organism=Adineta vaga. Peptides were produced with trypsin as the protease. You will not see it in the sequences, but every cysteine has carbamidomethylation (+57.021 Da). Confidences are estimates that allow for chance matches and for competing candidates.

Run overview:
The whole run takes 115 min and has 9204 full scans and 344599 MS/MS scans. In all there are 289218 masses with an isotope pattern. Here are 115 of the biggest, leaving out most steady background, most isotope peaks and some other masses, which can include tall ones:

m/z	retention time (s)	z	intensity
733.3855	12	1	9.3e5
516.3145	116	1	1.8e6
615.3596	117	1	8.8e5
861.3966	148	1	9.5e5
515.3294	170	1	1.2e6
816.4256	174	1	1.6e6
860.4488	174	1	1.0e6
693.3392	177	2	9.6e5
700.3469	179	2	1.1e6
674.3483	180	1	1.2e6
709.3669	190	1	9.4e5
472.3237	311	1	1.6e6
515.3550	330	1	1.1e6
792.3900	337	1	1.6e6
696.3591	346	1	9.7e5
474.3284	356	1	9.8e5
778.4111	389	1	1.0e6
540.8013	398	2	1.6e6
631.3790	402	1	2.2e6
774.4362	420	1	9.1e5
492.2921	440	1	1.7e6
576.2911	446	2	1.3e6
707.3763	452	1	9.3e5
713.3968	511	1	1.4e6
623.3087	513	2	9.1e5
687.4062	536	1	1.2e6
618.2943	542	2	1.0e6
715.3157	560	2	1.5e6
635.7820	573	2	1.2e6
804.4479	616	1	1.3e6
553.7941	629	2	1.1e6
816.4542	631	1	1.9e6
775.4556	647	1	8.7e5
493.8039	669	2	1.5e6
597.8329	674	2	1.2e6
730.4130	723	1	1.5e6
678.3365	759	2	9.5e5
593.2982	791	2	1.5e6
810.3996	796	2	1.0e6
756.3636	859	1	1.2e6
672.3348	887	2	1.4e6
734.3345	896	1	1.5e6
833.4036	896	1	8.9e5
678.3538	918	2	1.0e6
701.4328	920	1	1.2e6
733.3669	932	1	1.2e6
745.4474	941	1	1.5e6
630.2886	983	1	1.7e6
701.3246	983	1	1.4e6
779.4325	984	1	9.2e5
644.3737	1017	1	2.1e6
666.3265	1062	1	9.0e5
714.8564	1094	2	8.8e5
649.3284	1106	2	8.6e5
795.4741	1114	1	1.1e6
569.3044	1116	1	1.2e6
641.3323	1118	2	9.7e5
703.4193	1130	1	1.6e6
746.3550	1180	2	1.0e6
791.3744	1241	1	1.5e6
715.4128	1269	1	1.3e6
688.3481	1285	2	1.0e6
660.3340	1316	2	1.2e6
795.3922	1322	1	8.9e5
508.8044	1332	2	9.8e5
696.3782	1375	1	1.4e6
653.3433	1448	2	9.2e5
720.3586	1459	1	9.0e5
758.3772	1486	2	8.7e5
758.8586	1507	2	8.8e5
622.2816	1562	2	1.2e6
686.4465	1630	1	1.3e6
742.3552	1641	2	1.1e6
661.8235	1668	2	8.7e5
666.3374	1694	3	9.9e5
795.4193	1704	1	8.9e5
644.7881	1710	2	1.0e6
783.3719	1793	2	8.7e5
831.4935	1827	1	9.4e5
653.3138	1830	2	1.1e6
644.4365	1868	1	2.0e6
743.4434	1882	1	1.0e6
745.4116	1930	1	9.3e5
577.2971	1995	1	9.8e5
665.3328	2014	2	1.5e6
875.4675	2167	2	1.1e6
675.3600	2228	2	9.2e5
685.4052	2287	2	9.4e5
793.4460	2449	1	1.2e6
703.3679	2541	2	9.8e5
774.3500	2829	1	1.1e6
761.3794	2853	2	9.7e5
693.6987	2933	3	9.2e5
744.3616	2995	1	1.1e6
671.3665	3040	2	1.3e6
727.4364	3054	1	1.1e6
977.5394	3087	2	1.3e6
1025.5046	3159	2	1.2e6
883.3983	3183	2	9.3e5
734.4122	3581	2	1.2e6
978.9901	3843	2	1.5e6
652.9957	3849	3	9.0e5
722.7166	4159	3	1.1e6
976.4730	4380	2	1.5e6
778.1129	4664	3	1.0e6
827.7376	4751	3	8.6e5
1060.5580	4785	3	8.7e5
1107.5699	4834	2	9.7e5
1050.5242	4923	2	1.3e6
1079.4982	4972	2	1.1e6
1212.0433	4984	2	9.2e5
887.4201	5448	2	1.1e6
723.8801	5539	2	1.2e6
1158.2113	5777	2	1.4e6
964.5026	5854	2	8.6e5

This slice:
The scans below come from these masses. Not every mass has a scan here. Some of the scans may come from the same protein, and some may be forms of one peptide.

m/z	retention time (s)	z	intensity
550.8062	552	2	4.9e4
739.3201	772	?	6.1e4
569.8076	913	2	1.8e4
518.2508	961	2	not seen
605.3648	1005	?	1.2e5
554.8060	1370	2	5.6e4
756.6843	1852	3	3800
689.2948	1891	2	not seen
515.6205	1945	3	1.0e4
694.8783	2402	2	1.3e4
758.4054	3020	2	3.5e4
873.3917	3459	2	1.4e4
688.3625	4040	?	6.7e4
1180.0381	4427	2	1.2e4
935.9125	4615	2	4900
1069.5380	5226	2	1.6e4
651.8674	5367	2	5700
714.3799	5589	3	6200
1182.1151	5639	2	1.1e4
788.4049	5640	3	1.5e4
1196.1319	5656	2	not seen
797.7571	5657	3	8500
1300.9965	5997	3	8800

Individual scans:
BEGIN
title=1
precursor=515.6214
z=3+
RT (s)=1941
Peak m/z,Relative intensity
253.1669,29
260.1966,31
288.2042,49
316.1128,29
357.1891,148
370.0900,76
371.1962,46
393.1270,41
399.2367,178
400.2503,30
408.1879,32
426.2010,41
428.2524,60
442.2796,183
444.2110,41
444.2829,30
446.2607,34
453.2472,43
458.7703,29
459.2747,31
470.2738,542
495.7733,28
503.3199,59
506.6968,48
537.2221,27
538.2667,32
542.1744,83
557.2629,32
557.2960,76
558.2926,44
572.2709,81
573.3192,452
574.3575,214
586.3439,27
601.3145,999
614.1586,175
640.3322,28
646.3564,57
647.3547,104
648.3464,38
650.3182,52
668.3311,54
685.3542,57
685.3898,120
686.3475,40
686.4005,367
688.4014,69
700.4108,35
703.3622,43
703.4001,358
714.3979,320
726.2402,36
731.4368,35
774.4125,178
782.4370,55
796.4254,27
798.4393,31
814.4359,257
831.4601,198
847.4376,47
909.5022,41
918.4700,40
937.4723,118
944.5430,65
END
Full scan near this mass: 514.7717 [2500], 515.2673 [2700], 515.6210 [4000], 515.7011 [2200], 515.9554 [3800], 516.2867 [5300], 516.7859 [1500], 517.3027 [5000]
Explained peaks: y2 +IK 260.1966; y4 +DK 503.3199; y5 +A 574.3575; y6 +E 703.4001; y7 +Q 831.4601; y8 +L 944.5430; b3 +RAE 357.1891; b4 +L 470.2738; b5 +M 601.3145; b6 +L 714.3979; y6-18 685.3898; y7-17 814.4359; b4-17 453.2472; a4 442.2796; a5 573.3192; a6 686.4005; internal EAD 316.1128; internal LQE 371.1962; internal ADKI 428.2524; internal EADK 444.2110
Possible identities: {"RAELMLQEADKIK": "confident"}

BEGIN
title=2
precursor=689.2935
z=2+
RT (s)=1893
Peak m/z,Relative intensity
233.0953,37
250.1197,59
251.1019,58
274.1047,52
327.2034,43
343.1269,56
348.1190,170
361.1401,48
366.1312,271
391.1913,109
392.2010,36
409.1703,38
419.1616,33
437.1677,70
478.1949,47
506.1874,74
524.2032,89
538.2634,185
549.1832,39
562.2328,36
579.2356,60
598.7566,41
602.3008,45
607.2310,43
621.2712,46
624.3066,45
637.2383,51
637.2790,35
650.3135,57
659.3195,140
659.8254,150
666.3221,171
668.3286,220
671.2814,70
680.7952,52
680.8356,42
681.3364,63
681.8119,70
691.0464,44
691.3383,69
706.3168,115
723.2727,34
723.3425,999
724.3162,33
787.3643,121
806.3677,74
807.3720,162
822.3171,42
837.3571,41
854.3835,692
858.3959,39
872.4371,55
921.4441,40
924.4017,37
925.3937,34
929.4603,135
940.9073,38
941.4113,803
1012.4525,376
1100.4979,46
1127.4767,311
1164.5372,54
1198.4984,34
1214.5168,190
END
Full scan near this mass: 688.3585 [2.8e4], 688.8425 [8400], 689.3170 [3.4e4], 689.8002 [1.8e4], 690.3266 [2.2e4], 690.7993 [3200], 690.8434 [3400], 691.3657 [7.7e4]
Explained peaks: y3 +SER 391.1913; y4 +F 538.2634; y5 +Q 666.3221; y6 +G 723.3425; y7 +M 854.3835; y8 +S 941.4113; y9 +A 1012.4525; y10 +D 1127.4767; y11 +S 1214.5168; b2 +YS 251.1019; b3 +D 366.1312; b4 +A 437.1677; b5 +S 524.2032; y6-17 706.3168; y7-17 837.3571; y8-17 924.4017; y11-18^2+ 598.7566; b2-18 233.0953; b3-18 348.1190; b4-18 419.1616; b5-18 506.1874; b6-18 637.2383; b8-18 822.3171; a4 409.1703; internal SDA 274.1047
Possible identities: {"YSDASMGQFSER": "confident"}

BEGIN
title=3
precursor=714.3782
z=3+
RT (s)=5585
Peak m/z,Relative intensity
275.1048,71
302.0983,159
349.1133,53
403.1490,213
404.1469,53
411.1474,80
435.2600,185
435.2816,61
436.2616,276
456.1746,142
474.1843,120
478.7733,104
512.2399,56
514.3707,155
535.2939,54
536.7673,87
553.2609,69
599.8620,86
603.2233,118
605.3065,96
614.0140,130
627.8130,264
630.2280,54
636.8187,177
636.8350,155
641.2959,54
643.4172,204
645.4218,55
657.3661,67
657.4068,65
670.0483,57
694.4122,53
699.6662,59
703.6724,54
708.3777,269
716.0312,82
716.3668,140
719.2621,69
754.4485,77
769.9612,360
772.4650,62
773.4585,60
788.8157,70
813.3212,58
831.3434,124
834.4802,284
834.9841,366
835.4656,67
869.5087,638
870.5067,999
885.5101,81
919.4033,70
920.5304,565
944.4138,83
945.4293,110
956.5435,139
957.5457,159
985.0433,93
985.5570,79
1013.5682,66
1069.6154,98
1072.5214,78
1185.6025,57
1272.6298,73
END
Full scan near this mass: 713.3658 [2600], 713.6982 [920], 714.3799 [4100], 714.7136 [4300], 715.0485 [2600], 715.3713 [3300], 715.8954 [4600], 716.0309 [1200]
Explained peaks: y4 514.3707; y5 +E 643.4172; y6 +E 772.4650; y7 +P 869.5087; y7^2+ 435.2600; y8 +S 956.5435; y8^2+ 478.7733; y9 +L 1069.6154; y13^2+ 769.9612; y14^2+ +E 834.4802; y16^2+ +TA 920.5304; y17^2+ +E 985.0433; y18^2+ +G 1013.5682; b3 +DGE 302.0983; b4 +T 403.1490; b5 +A 474.1843; b6 +E 603.2233; b8 +DL 831.3434; b9 +L 944.4138; b10 +K 1072.5214; b10^2+ 536.7673; b11 +L 1185.6025; b12 +S 1272.6298; b12^2+ 636.8187; y6-18 754.4485; b5-18 456.1746; b8-18 813.3212; b12-18^2+ 627.8130; precursor-18^3+ 708.3777; y14^2+ isotope 834.9841; y8 isotope 957.5457
Possible identities: {"DGETAEDLLKLSPEELLLR": "fairly confident"}

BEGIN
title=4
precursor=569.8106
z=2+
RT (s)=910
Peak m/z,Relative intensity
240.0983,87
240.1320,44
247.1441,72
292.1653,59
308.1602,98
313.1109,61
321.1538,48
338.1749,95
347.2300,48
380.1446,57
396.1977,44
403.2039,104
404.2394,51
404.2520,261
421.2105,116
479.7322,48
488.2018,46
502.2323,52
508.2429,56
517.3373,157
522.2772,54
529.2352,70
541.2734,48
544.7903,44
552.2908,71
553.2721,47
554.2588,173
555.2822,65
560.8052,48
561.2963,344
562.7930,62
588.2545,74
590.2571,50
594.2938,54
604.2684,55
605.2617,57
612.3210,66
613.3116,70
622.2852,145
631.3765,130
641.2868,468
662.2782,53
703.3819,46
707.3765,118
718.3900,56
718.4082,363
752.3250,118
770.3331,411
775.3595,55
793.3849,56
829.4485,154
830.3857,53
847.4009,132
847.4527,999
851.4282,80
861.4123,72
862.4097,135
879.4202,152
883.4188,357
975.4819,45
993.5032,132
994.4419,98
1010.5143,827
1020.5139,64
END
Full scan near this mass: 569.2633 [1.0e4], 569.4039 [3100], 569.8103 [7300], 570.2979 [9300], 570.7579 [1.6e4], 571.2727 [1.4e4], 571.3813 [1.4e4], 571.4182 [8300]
Explained peaks: y3 +SLK 347.2300; y4 +G 404.2520; y5 +L 517.3373; y6 +N 631.3765; y7 +S 718.4082; y8 +E 847.4527; y9 +Y 1010.5143; b2 +KY 292.1653; b3 +E 421.2105; b4 +S 508.2429; b5 +N 622.2852; b8 +LGS 879.4202; y8-18 829.4485; y9-17 993.5032; b3-18 403.2039; b5-18 604.2684; b5-17 605.2617; b7-17 775.3595; b8-18 861.4123; b8-17 862.4097; b9-17 975.4819; a5 594.2938; a8 851.4282; precursor-18^2+ 560.8052; precursor-17^2+ 561.2963; internal YES 380.1446
Possible identities: {"KYESNLGSLK": "confident"}

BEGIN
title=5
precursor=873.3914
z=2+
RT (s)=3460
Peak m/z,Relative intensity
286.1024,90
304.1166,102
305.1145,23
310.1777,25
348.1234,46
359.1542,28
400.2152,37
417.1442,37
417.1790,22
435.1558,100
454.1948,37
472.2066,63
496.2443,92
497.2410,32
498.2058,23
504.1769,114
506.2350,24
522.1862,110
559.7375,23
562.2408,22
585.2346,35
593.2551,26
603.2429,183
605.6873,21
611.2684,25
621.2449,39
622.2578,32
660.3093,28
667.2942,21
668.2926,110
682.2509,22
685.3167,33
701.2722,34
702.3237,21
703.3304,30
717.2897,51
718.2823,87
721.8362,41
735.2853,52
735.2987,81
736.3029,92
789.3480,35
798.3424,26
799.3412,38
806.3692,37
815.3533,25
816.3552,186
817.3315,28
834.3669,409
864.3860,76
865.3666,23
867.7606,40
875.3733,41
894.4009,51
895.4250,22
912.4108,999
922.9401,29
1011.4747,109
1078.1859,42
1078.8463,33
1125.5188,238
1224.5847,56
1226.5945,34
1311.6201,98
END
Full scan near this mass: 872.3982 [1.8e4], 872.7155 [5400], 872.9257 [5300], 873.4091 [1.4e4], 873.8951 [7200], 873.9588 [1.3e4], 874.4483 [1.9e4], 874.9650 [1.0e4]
Explained peaks: y2 +YK 310.1777; y4 +GE 496.2443; y5 +D 611.2684; y6 +G 668.2926; y7 +F 815.3533; y8 +P 912.4108; y9 +V 1011.4747; y9^2+ 506.2350; y10 +N 1125.5188; y11 +V 1224.5847; y12 +S 1311.6201; y13^2+ +M 721.8362; b3 +SSE 304.1166; b4 +M 435.1558; b5 +S 522.1862; b6 +V 621.2449; b7 +N 735.2987; b8 +V 834.3669; y5-18 593.2551; y7-17 798.3424; y8-18 894.4009; y9-18^2+ 497.2410; b3-18 286.1024; b4-18 417.1442; b5-18 504.1769; b6-18 603.2429; b7-18 717.2897; b7-17 718.2823; b8-18 816.3552; b8-17 817.3315; a8 806.3692; precursor-18^2+ 864.3860; internal SEM 348.1234; internal PFGD 417.1790
Possible identities: {"SSEMSVNVPFGDGEYK": "leaning"}

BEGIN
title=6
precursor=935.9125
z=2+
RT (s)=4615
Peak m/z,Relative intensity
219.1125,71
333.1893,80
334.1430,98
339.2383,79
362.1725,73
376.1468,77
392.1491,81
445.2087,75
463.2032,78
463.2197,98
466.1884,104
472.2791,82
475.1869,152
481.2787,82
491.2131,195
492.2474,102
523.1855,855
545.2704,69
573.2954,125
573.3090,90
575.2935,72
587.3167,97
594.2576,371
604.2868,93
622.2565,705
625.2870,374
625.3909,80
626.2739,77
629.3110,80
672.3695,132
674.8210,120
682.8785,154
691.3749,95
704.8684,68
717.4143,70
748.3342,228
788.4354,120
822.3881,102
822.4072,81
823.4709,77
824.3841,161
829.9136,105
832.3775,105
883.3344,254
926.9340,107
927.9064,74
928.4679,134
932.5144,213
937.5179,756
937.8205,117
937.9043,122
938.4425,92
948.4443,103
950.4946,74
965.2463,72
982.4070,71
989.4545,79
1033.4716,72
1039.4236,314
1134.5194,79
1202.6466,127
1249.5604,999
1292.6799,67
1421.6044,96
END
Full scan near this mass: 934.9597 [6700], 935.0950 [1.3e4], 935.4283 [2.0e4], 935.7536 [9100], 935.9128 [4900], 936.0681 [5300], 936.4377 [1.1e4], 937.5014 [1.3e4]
Explained peaks: y7 883.3344; y8 +V 982.4070; y9 +G 1039.4236; y11 +PI 1249.5604; y11^2+ 625.2870; y12^2+ +V 674.8210; b4 523.1855; b5 +V 622.2565; b7 +PI 832.3775; a5 594.2576; internal FDV 362.1725; internal PIGVN 481.2787; internal EFDV 491.2131
Possible identities: {"MEFDVPIGVNGDCFDR": "fairly confident"}

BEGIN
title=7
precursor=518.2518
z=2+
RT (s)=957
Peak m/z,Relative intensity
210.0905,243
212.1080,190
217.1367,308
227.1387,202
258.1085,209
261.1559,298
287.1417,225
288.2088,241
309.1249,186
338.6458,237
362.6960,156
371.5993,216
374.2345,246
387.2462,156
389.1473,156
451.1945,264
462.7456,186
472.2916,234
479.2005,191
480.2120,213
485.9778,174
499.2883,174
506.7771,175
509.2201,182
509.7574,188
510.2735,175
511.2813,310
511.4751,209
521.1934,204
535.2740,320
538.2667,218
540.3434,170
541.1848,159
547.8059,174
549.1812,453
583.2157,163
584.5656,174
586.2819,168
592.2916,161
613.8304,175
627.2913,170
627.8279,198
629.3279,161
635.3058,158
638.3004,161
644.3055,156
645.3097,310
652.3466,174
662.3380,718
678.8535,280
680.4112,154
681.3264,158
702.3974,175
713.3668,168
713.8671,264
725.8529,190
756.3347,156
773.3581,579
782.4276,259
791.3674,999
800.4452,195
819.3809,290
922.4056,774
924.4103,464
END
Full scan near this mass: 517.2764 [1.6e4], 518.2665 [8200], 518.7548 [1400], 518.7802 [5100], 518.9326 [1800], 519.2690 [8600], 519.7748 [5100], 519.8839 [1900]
Explained peaks: y2 +NK 261.1559; y3 +I 374.2345; y5 +QC 662.3380; y6 +E 791.3674; y7 +M 922.4056; y5-17 645.3097; y6-18 773.3581; a2 217.1367; internal MEQ 389.1473
Possible identities: {"IMEQCINK": "leaning"}

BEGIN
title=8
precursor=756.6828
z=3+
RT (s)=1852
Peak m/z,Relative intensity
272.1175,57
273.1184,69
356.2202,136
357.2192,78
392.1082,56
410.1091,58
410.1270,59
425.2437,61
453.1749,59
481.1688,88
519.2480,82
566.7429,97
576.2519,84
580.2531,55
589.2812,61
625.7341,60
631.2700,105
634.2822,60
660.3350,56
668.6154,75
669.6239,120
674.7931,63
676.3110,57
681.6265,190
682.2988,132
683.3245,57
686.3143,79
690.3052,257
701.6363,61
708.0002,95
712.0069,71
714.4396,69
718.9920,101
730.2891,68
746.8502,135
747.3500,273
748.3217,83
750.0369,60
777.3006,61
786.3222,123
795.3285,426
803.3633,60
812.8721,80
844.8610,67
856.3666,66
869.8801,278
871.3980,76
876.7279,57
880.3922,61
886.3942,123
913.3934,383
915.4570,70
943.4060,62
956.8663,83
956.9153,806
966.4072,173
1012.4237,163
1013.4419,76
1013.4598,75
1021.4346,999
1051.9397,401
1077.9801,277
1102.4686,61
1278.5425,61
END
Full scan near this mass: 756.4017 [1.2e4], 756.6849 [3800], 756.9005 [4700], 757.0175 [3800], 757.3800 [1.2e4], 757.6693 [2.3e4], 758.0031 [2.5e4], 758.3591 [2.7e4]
Explained peaks: y4 519.2480; y5 +D 634.2822; y6 +N 748.3217; y10 1278.5425; y11^2+ +T 690.3052; y12^2+ +L 746.8502; y14^2+ +DM 869.8801; y15^2+ +S 913.3934; y16^2+ +S 956.9153; y17^2+ +E 1021.4346; y18^2+ +L 1077.9801; y18^3+ 718.9920; b3 +LLE 356.2202; y2-17 273.1184; y9-18^2+ 566.7429; y10-17^2+ 631.2700; y13-18^2+ 803.3633; y17-18^2+ 1012.4237; b4-18 425.2437; b12-18^2+ 683.3245
Possible identities: {"LLESSDMLTQQHHNDQTDR": "confident"}

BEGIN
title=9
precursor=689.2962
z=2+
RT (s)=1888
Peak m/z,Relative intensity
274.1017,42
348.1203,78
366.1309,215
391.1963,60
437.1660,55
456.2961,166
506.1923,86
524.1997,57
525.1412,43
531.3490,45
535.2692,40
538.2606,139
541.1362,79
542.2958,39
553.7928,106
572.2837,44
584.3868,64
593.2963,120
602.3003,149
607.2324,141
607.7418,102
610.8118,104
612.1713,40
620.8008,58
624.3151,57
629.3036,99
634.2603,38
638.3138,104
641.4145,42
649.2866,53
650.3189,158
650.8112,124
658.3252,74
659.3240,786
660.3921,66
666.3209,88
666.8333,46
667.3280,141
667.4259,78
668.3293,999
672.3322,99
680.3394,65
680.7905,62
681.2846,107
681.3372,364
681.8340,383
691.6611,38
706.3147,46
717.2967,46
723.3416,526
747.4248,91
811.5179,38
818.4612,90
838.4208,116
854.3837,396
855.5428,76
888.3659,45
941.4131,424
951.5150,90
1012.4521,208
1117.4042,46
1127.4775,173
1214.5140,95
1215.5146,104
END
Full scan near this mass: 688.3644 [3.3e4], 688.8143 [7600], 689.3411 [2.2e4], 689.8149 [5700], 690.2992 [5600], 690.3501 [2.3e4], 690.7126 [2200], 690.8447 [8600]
Same precursor as scan 2 and at about the same time. Recurring here: that scan's y4, y5, y6, y7, y8, y9, y10 and y11.
Explained peaks: y3 +SER 391.1963; y4 +F 538.2606; y5 +Q 666.3209; y6 +G 723.3416; y7 +M 854.3837; y8 +S 941.4131; y9 +A 1012.4521; y10 +D 1127.4775; y11 +S 1214.5140; b3 +YSD 366.1309; b4 +A 437.1660; b5 +S 524.1997; y5-17 649.2866; y6-17 706.3147; b3-18 348.1203; b5-18 506.1923; internal SDA 274.1017; y11 isotope 1215.5146
Possible identities: {"YSDASMGQFSER": "confident"}

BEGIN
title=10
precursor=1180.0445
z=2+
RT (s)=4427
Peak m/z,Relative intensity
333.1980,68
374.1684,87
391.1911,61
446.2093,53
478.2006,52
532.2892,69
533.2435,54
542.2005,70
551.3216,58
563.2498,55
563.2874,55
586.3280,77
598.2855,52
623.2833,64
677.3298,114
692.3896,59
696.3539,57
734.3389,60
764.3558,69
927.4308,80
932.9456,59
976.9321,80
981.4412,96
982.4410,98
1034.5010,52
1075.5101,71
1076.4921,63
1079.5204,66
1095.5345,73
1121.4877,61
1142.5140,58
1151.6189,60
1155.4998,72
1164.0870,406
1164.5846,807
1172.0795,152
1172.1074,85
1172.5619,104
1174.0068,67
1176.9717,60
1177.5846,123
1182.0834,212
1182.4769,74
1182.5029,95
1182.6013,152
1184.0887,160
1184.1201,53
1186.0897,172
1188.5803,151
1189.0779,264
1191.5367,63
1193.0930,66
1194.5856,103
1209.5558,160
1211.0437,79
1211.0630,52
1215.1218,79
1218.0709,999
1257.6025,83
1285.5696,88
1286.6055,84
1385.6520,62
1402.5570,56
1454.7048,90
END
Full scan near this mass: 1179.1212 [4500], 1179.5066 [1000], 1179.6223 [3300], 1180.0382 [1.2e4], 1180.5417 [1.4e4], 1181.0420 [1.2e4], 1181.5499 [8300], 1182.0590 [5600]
Explained peaks: y2 +WK 333.1980; y4 +AQ 532.2892; y10 1285.5696; b3 +NYL 391.1911; b6 +SQA 677.3298; b7 +S 764.3558; b8 +Y 927.4308; b3-17 374.1684
Possible identities: {"NYLSQASYFYSNPEYAQWK": "fairly confident"}

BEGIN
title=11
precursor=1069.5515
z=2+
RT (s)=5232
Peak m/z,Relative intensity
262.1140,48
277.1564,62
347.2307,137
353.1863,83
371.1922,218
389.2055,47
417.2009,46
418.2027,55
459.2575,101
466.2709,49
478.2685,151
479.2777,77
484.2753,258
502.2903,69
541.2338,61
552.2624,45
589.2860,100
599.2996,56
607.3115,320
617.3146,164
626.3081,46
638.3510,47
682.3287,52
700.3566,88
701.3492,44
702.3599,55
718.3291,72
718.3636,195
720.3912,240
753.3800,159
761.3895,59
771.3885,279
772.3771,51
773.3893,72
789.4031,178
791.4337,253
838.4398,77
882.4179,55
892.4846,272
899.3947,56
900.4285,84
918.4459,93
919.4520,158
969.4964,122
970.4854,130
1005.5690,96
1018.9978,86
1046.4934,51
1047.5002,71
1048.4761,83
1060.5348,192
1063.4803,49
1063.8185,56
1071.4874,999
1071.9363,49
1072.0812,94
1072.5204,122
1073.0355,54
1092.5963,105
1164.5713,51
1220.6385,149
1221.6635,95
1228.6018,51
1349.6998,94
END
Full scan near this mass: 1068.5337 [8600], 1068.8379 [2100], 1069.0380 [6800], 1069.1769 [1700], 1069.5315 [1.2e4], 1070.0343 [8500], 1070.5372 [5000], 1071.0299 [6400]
Explained peaks: y3 +ISK 347.2307; y4 +M 478.2685; y5 +E 607.3115; y6 +L 720.3912; y7 +A 791.4337; y8 +T 892.4846; y9 +L 1005.5690; y10 +S 1092.5963; y11 +Q 1220.6385; y12 +E 1349.6998; y14^2+ +TA 761.3895; y18^2+ 969.4964; b4 389.2055; b5 +I 502.2903; b6 +D 617.3146; b7 +T 718.3636; b8 +A 789.4031; b9 +E 918.4459; b10 +Q 1046.4934; y13-17^2+ 702.3599; b4-18 371.1922; b5-18 484.2753; b6-18 599.2996; b7-18 700.3566; b8-18 771.3885; b9-18 900.4285; b12-18 1228.6018; precursor-18^2+ 1060.5348; internal TSID 417.2009
Possible identities: {"SITSIDTAEQSLTALEMISK": "confident"}

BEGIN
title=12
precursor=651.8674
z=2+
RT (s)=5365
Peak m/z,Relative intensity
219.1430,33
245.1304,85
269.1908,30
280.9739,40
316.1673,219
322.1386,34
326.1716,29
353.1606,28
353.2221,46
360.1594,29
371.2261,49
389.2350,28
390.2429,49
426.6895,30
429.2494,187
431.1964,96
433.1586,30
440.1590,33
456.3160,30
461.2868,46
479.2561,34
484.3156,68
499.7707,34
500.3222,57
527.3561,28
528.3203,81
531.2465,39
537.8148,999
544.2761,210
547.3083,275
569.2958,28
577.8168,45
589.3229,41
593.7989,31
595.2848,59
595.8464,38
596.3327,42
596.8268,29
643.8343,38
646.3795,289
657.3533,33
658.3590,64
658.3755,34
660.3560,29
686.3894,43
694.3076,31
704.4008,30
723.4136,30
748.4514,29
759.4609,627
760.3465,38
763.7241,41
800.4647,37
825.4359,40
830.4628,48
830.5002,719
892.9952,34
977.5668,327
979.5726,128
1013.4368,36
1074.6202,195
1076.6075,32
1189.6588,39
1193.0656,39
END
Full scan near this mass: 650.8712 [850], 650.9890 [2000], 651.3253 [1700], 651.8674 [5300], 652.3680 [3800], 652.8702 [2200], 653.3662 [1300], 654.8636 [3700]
Explained peaks: y3 +IEK 389.2350; y5 +SA 547.3083; y6 +V 646.3795; y7 +L 759.4609; y8 +A 830.5002; y9 +F 977.5668; y10 +P 1074.6202; y10^2+ 537.8148; y11 +D 1189.6588; b3 +IDP 326.1716; b5 +FA 544.2761; b6 +L 657.3533; y3-18 371.2261; internal PF 245.1304; internal PFA 316.1673; internal PFAL 429.2494; internal PFALV 528.3203
Possible identities: {"IDPFALVSAIEK": "leaning", "IDPFALVSALEK": "doubtful"}
I/L variants: identical fragment masses.

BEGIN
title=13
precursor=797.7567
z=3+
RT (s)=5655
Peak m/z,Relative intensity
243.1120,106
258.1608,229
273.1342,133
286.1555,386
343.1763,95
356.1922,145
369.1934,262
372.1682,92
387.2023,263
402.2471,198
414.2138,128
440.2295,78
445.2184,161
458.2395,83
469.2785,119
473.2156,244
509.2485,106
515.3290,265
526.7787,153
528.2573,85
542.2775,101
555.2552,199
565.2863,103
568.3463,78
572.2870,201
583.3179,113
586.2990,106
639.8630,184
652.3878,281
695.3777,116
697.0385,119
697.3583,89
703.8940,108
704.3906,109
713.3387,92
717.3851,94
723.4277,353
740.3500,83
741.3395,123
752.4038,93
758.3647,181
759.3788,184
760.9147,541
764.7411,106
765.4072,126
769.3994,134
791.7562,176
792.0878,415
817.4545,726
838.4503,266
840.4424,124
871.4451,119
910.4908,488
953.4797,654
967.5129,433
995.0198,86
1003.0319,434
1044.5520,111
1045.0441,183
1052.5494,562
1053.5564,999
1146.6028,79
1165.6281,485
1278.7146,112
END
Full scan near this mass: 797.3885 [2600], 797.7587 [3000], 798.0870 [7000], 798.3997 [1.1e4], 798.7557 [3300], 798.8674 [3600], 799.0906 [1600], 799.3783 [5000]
Explained peaks: nothing assigned
Possible identities: unidentified

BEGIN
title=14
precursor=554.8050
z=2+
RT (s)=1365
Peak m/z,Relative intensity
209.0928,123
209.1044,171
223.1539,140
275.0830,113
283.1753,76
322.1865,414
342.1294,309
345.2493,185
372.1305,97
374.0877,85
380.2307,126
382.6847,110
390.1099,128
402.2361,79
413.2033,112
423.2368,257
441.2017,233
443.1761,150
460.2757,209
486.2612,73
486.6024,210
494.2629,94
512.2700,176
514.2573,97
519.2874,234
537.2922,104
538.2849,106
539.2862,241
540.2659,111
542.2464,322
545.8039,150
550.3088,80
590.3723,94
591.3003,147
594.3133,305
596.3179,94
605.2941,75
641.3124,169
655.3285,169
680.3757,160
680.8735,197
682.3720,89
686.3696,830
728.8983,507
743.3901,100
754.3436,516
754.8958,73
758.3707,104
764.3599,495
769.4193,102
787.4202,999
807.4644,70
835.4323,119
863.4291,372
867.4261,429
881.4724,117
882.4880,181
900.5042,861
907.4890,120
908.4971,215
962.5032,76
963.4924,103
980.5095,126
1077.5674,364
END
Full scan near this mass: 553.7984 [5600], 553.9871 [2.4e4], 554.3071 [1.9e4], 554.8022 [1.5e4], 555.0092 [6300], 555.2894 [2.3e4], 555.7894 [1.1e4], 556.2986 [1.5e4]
Explained peaks: y3 +VVK 345.2493; y4 +D 460.2757; y6 +PE 686.3696; y7 +T 787.4202; y8 +I 900.5042; y9^2+ +H 519.2874; b2 +AH 209.1044; b3 +I 322.1865; b4 +T 423.2368; b7 +PED 764.3599; b7^2+ 382.6847; b8 +V 863.4291; b9 +V 962.5032; y7-18 769.4193; y8-18 882.4880; a8 835.4323; precursor-18^2+ 545.8039; internal PED 342.1294; internal PEDV 441.2017; internal TPED 443.1761; internal PEDVV 540.2659
Possible identities: {"AHITPEDVVK": "confident"}

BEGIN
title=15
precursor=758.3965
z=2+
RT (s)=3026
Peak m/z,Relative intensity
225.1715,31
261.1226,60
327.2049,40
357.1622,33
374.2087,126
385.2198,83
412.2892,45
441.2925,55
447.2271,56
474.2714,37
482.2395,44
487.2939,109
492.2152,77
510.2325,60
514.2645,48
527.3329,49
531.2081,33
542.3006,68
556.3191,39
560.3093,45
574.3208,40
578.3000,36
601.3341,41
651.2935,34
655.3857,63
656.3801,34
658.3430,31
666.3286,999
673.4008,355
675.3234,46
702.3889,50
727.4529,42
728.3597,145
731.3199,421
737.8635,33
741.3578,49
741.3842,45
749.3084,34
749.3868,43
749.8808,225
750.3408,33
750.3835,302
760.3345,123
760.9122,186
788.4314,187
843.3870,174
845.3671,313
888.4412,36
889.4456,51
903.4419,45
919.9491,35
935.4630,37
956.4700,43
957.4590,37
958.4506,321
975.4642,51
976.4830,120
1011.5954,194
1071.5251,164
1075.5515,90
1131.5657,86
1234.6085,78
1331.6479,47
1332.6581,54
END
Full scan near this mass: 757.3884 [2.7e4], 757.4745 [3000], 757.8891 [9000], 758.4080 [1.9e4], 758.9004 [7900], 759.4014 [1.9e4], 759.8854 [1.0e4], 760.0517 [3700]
Explained peaks: y4 447.2271; y6 +LL 673.4008; y7 +D 788.4314; y10 +EVD 1131.5657; b3 +RID 385.2198; b4 +E 514.2645; b6 +VD 728.3597; b7 +D 843.3870; b8 +L 956.4700; y5-18 542.3006; y6-18 655.3857; y6-17 656.3801; precursor-18^2+ 749.3868; precursor-17^2+ 749.8808; precursor-17^2+ isotope 750.3835
Possible identities: {"RIDEVDDLLTGNR": "confident"}

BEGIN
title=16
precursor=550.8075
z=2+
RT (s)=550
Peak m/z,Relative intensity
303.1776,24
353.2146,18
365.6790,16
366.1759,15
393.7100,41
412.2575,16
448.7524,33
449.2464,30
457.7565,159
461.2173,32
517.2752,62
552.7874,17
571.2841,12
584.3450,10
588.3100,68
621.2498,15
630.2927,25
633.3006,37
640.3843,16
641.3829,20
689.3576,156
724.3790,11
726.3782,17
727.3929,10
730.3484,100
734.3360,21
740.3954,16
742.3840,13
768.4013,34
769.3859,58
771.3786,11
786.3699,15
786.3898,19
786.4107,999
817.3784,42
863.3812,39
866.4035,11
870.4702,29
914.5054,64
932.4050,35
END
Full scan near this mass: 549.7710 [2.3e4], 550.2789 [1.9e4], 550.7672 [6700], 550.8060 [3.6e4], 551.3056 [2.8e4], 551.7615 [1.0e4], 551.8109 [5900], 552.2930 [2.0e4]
Explained peaks: y5 517.2752; y6 +A 588.3100; y7 +T 689.3576; y8 +P 786.4107; y8^2+ 393.7100; y9 +K 914.5054; y9^2+ 457.7565; b4 412.2575; b6 +TA 584.3450; y6-17 571.2841; y8-18 768.4013; y8-17 769.3859; y9-18^2+ 448.7524; y9-17^2+ 449.2464
Possible identities: {"SVKPTAGGLDR": "confident"}

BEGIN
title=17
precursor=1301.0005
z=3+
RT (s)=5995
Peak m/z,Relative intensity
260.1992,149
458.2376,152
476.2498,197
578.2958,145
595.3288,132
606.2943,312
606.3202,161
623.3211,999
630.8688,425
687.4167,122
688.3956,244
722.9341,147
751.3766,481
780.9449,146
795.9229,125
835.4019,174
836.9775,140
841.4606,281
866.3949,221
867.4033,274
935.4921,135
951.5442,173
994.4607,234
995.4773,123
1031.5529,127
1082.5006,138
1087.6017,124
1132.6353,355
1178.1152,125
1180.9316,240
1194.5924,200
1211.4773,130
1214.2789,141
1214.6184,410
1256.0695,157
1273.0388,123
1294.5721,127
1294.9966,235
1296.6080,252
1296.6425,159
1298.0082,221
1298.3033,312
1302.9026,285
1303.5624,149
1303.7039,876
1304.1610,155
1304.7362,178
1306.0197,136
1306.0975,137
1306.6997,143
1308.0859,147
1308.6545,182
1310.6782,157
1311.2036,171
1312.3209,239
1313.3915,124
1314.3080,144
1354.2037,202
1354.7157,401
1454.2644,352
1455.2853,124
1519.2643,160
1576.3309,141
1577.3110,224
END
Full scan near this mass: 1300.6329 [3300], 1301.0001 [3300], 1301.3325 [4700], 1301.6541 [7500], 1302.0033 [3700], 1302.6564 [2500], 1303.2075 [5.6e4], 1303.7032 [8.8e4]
Explained peaks: y2 +LK 260.1992; y10 1132.6353; y11^2+ +K 630.8688; y12^2+ +I 687.4167; y13^2+ +A 722.9341; y15^2+ +ID 836.9775; y19^2+ 1087.6017; y23^2+ 1310.6782; y24^2+ +S 1354.2037; y26^2+ +SL 1454.2644; y32^3+ 1214.2789; b4 476.2498; b5 +F 623.3211; b6 +Q 751.3766; b7 +D 866.3949; b8 +Q 994.4607; b10 +SL 1194.5924; b4-18 458.2376; b5-17 606.2943; precursor-18^3+ 1294.9966; y32^3+ isotope 1214.6184; y24^2+ isotope 1354.7157
Possible identities: {"FLTNFQDQSLSDSMLICDLIDAIKPGSIQYNLLK": "fairly confident"}

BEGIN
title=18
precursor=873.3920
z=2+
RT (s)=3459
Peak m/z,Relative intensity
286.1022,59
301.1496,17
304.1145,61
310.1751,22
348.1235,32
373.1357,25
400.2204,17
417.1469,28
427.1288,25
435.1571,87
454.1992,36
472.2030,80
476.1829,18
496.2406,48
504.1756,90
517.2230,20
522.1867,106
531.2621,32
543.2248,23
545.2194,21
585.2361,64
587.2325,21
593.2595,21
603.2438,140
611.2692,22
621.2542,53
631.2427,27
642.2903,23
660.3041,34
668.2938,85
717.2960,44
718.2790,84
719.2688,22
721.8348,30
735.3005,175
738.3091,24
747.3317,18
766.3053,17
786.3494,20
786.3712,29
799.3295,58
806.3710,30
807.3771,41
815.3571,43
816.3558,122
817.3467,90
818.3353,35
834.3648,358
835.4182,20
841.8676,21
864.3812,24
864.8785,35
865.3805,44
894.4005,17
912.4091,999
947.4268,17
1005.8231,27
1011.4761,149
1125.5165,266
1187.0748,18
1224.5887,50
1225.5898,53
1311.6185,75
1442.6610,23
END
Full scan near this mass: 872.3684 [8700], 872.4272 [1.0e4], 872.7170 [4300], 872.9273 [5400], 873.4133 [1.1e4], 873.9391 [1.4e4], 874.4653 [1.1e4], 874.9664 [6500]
Explained peaks: y2 +YK 310.1751; y4 +GE 496.2406; y5 +D 611.2692; y6 +G 668.2938; y7 +F 815.3571; y8 +P 912.4091; y9 +V 1011.4761; y10 +N 1125.5165; y11 +V 1224.5887; y12 +S 1311.6185; y13 +M 1442.6610; y13^2+ 721.8348; y14^2+ +E 786.3494; b3 +SSE 304.1145; b4 +M 435.1571; b5 +S 522.1867; b6 +V 621.2542; b7 +N 735.3005; b8 +V 834.3648; y5-18 593.2595; y8-18 894.4005; b3-18 286.1022; b4-18 417.1469; b5-18 504.1756; b6-18 603.2438; b8-18 816.3558; b8-17 817.3467; a8 806.3710; precursor-18^2+ 864.3812; precursor-17^2+ 864.8785; internal SVN 301.1496; internal SEM 348.1235; internal SVNV 400.2204; precursor-17^2+ isotope 865.3805; y11 isotope 1225.5898
Possible identities: {"SSEMSVNVPFGDGEYK": "leaning"}

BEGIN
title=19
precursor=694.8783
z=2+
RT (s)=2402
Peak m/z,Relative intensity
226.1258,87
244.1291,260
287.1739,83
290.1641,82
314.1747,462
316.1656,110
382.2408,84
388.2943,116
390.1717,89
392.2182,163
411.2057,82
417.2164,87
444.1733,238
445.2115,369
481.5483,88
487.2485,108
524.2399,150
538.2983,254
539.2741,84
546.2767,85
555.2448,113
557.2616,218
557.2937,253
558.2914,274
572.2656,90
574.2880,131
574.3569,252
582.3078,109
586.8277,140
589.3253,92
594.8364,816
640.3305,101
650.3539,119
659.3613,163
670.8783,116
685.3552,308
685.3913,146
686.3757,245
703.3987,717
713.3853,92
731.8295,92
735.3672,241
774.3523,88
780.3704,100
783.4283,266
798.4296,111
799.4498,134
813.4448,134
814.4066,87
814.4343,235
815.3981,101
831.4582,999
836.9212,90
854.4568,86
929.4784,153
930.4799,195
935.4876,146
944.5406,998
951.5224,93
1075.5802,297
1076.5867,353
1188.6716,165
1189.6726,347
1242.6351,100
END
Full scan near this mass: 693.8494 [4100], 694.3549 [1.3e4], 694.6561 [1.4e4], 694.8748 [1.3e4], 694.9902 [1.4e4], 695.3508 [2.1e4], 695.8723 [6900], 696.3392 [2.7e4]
Against scan 1, this peptide measures about 156.10 Da lighter. Recurring here: scan 1's y5, y6, y7 and y8. Shifted by that mass: scan 1's b4 to 314.1747 (b3 here), b5 to 445.2115 (b4 here), b6 to 558.2914 (b5 here).
Explained peaks: y3 +KIK 388.2943; y5 +AD 574.3569; y6 +E 703.3987; y7 +Q 831.4582; y8 +L 944.5406; y9 +M 1075.5802; y9^2+ 538.2983; y10 +L 1188.6716; y10^2+ 594.8364; y11^2+ +E 659.3613; b3 +AEL 314.1747; b4 +M 445.2115; b5 +L 558.2914; b7 +QE 815.3981; b11 1242.6351; y6-18 685.3913; y7-18 813.4448; y7-17 814.4343; y11-18^2+ 650.3539; a4 417.2164; precursor-17^2+ 686.3757; internal DK 244.1291; internal QEAD 444.1733; y9 isotope 1076.5867
Possible identities: {"AELMLQEADKIK": "confident"}

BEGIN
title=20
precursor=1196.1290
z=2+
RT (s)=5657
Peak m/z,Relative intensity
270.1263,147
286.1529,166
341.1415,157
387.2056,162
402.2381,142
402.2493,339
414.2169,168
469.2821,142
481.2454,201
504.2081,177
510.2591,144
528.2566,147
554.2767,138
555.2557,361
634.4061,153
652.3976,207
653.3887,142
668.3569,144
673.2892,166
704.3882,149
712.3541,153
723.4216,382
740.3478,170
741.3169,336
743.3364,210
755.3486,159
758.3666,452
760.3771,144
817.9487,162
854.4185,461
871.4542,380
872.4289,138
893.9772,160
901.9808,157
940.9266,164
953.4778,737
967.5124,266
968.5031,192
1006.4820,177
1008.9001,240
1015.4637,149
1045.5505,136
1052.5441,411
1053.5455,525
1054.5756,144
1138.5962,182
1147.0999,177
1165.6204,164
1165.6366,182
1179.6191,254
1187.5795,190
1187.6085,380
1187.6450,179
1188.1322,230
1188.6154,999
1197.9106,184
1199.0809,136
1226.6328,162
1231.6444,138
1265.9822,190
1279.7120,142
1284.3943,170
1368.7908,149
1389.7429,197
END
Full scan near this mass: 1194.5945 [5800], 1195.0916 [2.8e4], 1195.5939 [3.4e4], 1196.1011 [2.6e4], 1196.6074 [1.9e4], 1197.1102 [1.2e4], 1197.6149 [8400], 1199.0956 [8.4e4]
Explained peaks: nothing assigned
Possible identities: unknown

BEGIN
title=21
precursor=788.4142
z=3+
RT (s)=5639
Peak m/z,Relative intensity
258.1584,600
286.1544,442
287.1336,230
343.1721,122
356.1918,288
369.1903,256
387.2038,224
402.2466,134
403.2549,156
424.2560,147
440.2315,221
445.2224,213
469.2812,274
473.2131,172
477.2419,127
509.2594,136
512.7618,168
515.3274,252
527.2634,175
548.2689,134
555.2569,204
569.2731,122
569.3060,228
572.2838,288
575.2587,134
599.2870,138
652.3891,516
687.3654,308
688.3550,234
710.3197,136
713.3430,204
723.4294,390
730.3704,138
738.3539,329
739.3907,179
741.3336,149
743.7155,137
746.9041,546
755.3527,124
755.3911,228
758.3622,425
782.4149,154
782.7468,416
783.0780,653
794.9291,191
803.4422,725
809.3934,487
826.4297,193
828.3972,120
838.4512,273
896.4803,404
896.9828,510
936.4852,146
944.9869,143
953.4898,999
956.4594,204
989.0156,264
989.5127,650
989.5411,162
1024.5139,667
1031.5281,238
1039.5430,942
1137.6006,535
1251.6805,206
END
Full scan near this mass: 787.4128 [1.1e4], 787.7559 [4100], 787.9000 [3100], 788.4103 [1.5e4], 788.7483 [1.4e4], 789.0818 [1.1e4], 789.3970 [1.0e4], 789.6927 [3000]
Explained peaks: y3 +NLR 402.2466; y4 +L 515.3274; y5 +H 652.3891; y6 +A 723.4294; y7 +D 838.4512; y8 +D 953.4898; y8^2+ 477.2419; y9 +A 1024.5139; y9^2+ 512.7618; y10 +L 1137.6006; y10^2+ 569.3060; y13^2+ +NQL 746.9041; y14^2+ +I 803.4422; y15^2+ +W 896.4803; y17^2+ +AN 989.0156; y18^2+ +T 1039.5430; y19^3+ +W 755.3911; b2 +VW 286.1544; b3 +T 387.2038; b5 +AN 572.2838; b6 +W 758.3622; y14-17^2+ 794.9291; y16-17^2+ 944.9869; b3-18 369.1903; b4-18 440.2315; b5-17 555.2569; b6-17 741.3336; a2 258.1584; a6 730.3704; precursor-18^3+ 782.4149; precursor-17^3+ 782.7468; internal TAN 287.1336; internal INQ 356.1918; internal WTAN 473.2131; precursor-17^3+ isotope 783.0780; y15^2+ isotope 896.9828
Possible identities: {"VWTANWINQLLADDAHLNLR": "confident"}

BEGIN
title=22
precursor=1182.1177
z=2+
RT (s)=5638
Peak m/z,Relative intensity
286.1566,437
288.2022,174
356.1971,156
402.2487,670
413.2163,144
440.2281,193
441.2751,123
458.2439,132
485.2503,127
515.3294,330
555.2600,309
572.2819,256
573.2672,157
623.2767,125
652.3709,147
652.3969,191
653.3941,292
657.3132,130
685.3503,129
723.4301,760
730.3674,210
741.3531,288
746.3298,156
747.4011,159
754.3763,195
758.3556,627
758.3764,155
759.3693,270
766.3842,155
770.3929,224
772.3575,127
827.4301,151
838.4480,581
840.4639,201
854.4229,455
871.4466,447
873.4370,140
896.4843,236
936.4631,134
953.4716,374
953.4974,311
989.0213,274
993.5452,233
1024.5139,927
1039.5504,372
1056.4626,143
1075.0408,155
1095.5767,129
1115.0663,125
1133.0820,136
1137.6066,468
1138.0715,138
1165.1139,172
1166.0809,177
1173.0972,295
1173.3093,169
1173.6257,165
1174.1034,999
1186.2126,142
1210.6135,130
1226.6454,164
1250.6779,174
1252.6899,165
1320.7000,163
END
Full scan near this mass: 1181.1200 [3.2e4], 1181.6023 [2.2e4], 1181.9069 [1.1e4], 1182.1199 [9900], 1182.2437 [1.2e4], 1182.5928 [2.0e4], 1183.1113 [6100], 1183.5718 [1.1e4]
Same neutral mass as scan 21, in a different charge state and at about the same time. The peaks in common include that scan's y6, y7, y8, y9, y10, y15^2+, y17^2+ and y18^2+.
Explained peaks: y2 +LR 288.2022; y3 +N 402.2487; y4 +L 515.3294; y5 +H 652.3969; y6 +A 723.4301; y7 +D 838.4480; y8 +D 953.4716; y9 +A 1024.5139; y10 +L 1137.6066; y11 +L 1250.6779; y15^2+ 896.4843; y16^2+ +N 953.4974; y17^2+ +A 989.0213; y18^2+ +T 1039.5504; b2 +VW 286.1566; b4 +TA 458.2439; b5 +N 572.2819; b6 +W 758.3556; b7 +I 871.4466; b10 +NQL 1226.6454; y8-17 936.4631; b4-18 440.2281; b5-17 555.2600; b7-17 854.4229; a6 730.3674; precursor-18^2+ 1173.0972; precursor-17^2+ 1173.6257; internal ANWI 485.2503
Possible identities: {"VWTANWINQLLADDAHLNLR": "confident"}

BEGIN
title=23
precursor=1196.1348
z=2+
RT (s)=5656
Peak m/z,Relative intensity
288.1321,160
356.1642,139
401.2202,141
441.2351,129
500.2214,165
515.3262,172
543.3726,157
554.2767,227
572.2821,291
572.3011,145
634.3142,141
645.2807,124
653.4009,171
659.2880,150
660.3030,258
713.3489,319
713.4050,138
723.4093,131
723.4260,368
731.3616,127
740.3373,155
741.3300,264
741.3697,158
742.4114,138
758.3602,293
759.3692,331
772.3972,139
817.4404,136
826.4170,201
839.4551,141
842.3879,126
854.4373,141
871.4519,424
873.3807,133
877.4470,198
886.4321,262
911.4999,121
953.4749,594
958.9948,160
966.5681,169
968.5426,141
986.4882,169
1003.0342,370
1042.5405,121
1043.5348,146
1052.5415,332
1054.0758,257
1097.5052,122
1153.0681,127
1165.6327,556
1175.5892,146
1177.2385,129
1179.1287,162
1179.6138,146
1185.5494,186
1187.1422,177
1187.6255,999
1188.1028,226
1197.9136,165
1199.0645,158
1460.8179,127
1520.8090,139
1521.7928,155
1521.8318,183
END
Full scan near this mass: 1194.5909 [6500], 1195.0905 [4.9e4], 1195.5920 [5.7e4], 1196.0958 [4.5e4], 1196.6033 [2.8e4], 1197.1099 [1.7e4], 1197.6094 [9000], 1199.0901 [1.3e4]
Explained peaks: nothing assigned
Possible identities: no reliable match

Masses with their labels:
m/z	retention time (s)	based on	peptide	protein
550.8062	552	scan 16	SVKPTAGGLDR	Fimbrin (A0A814NZ08)
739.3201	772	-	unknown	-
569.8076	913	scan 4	KYESNLGSLK	Ribosome biogenesis regulatory protein (A0A815RTR1)
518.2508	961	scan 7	IMEQCINK (uncertain)	Complex I-49kD (A0A814AKX5), if the peptide is right
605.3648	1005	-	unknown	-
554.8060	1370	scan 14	AHITPEDVVK	Fimbrin (A0A814NZ08)
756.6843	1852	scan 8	LLESSDMLTQQHHNDQTDR	E3 ubiquitin-protein ligase (A0A814BRK7)
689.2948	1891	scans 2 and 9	YSDASMGQFSER	Ribosome biogenesis regulatory protein (A0A815RTR1)
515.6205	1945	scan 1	RAELMLQEADKIK	Fimbrin (A0A814NZ08)
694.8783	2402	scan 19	AELMLQEADKIK	Fimbrin (A0A814NZ08)
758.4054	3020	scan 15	RIDEVDDLLTGNR	Complex I-49kD (A0A814AKX5)
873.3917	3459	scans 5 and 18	SSEMSVNVPFGDGEYK (uncertain)	-
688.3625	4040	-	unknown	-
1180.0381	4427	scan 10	NYLSQASYFYSNPEYAQWK	Complex I-49kD (A0A814AKX5)
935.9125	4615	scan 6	MEFDVPIGVNGDCFDR	Complex I-49kD (A0A814AKX5)
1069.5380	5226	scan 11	SITSIDTAEQSLTALEMISK	E3 ubiquitin-protein ligase (A0A814BRK7)
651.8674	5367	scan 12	IDPFALVSAIEK (I or L uncertain)	E3 ubiquitin-protein ligase (A0A814BRK7)
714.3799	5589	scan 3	DGETAEDLLKLSPEELLLR	Fimbrin (A0A814NZ08)
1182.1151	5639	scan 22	VWTANWINQLLADDAHLNLR	Fimbrin (A0A814NZ08)
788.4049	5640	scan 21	VWTANWINQLLADDAHLNLR	Fimbrin (A0A814NZ08)
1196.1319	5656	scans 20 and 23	unknown	-
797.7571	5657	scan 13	unknown	-
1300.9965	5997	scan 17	FLTNFQDQSLSDSMLICDLIDAIKPGSIQYNLLK	Fimbrin (A0A814NZ08)

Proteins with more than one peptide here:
- Scans 1, 3, 14, 16, 17, 19, 21 and 22: 7 peptides of Fimbrin (XAT740_LOCUS18225, A0A814NZ08, Adineta ricciae). These scans cover residues 116-126, 164-183, 298-316, 374-386, 389-398 and 579-612 of its 670 residues.
- Scans 2, 4 and 9: 2 peptides of Ribosome biogenesis regulatory protein (BJG266_LOCUS42153, A0A815RTR1, Adineta steineri). These scans cover residues 226-237 and 254-263 of its 282 residues.
- Scans 6, 10 and 15: 3 peptides of Complex I-49kD (IZO911_LOCUS12904, A0A814AKX5, Adineta steineri). These scans cover residues 52-70, 265-277 and 325-340 of its 704 residues. Scan 7 may belong here too.
- Scans 8, 11 and 12: 3 peptides of E3 ubiquitin-protein ligase (EDS130_LOCUS11266, A0A814BRK7, Adineta ricciae). These scans cover residues 465-484, 1384-1395 and 1706-1724 of its 2168 residues.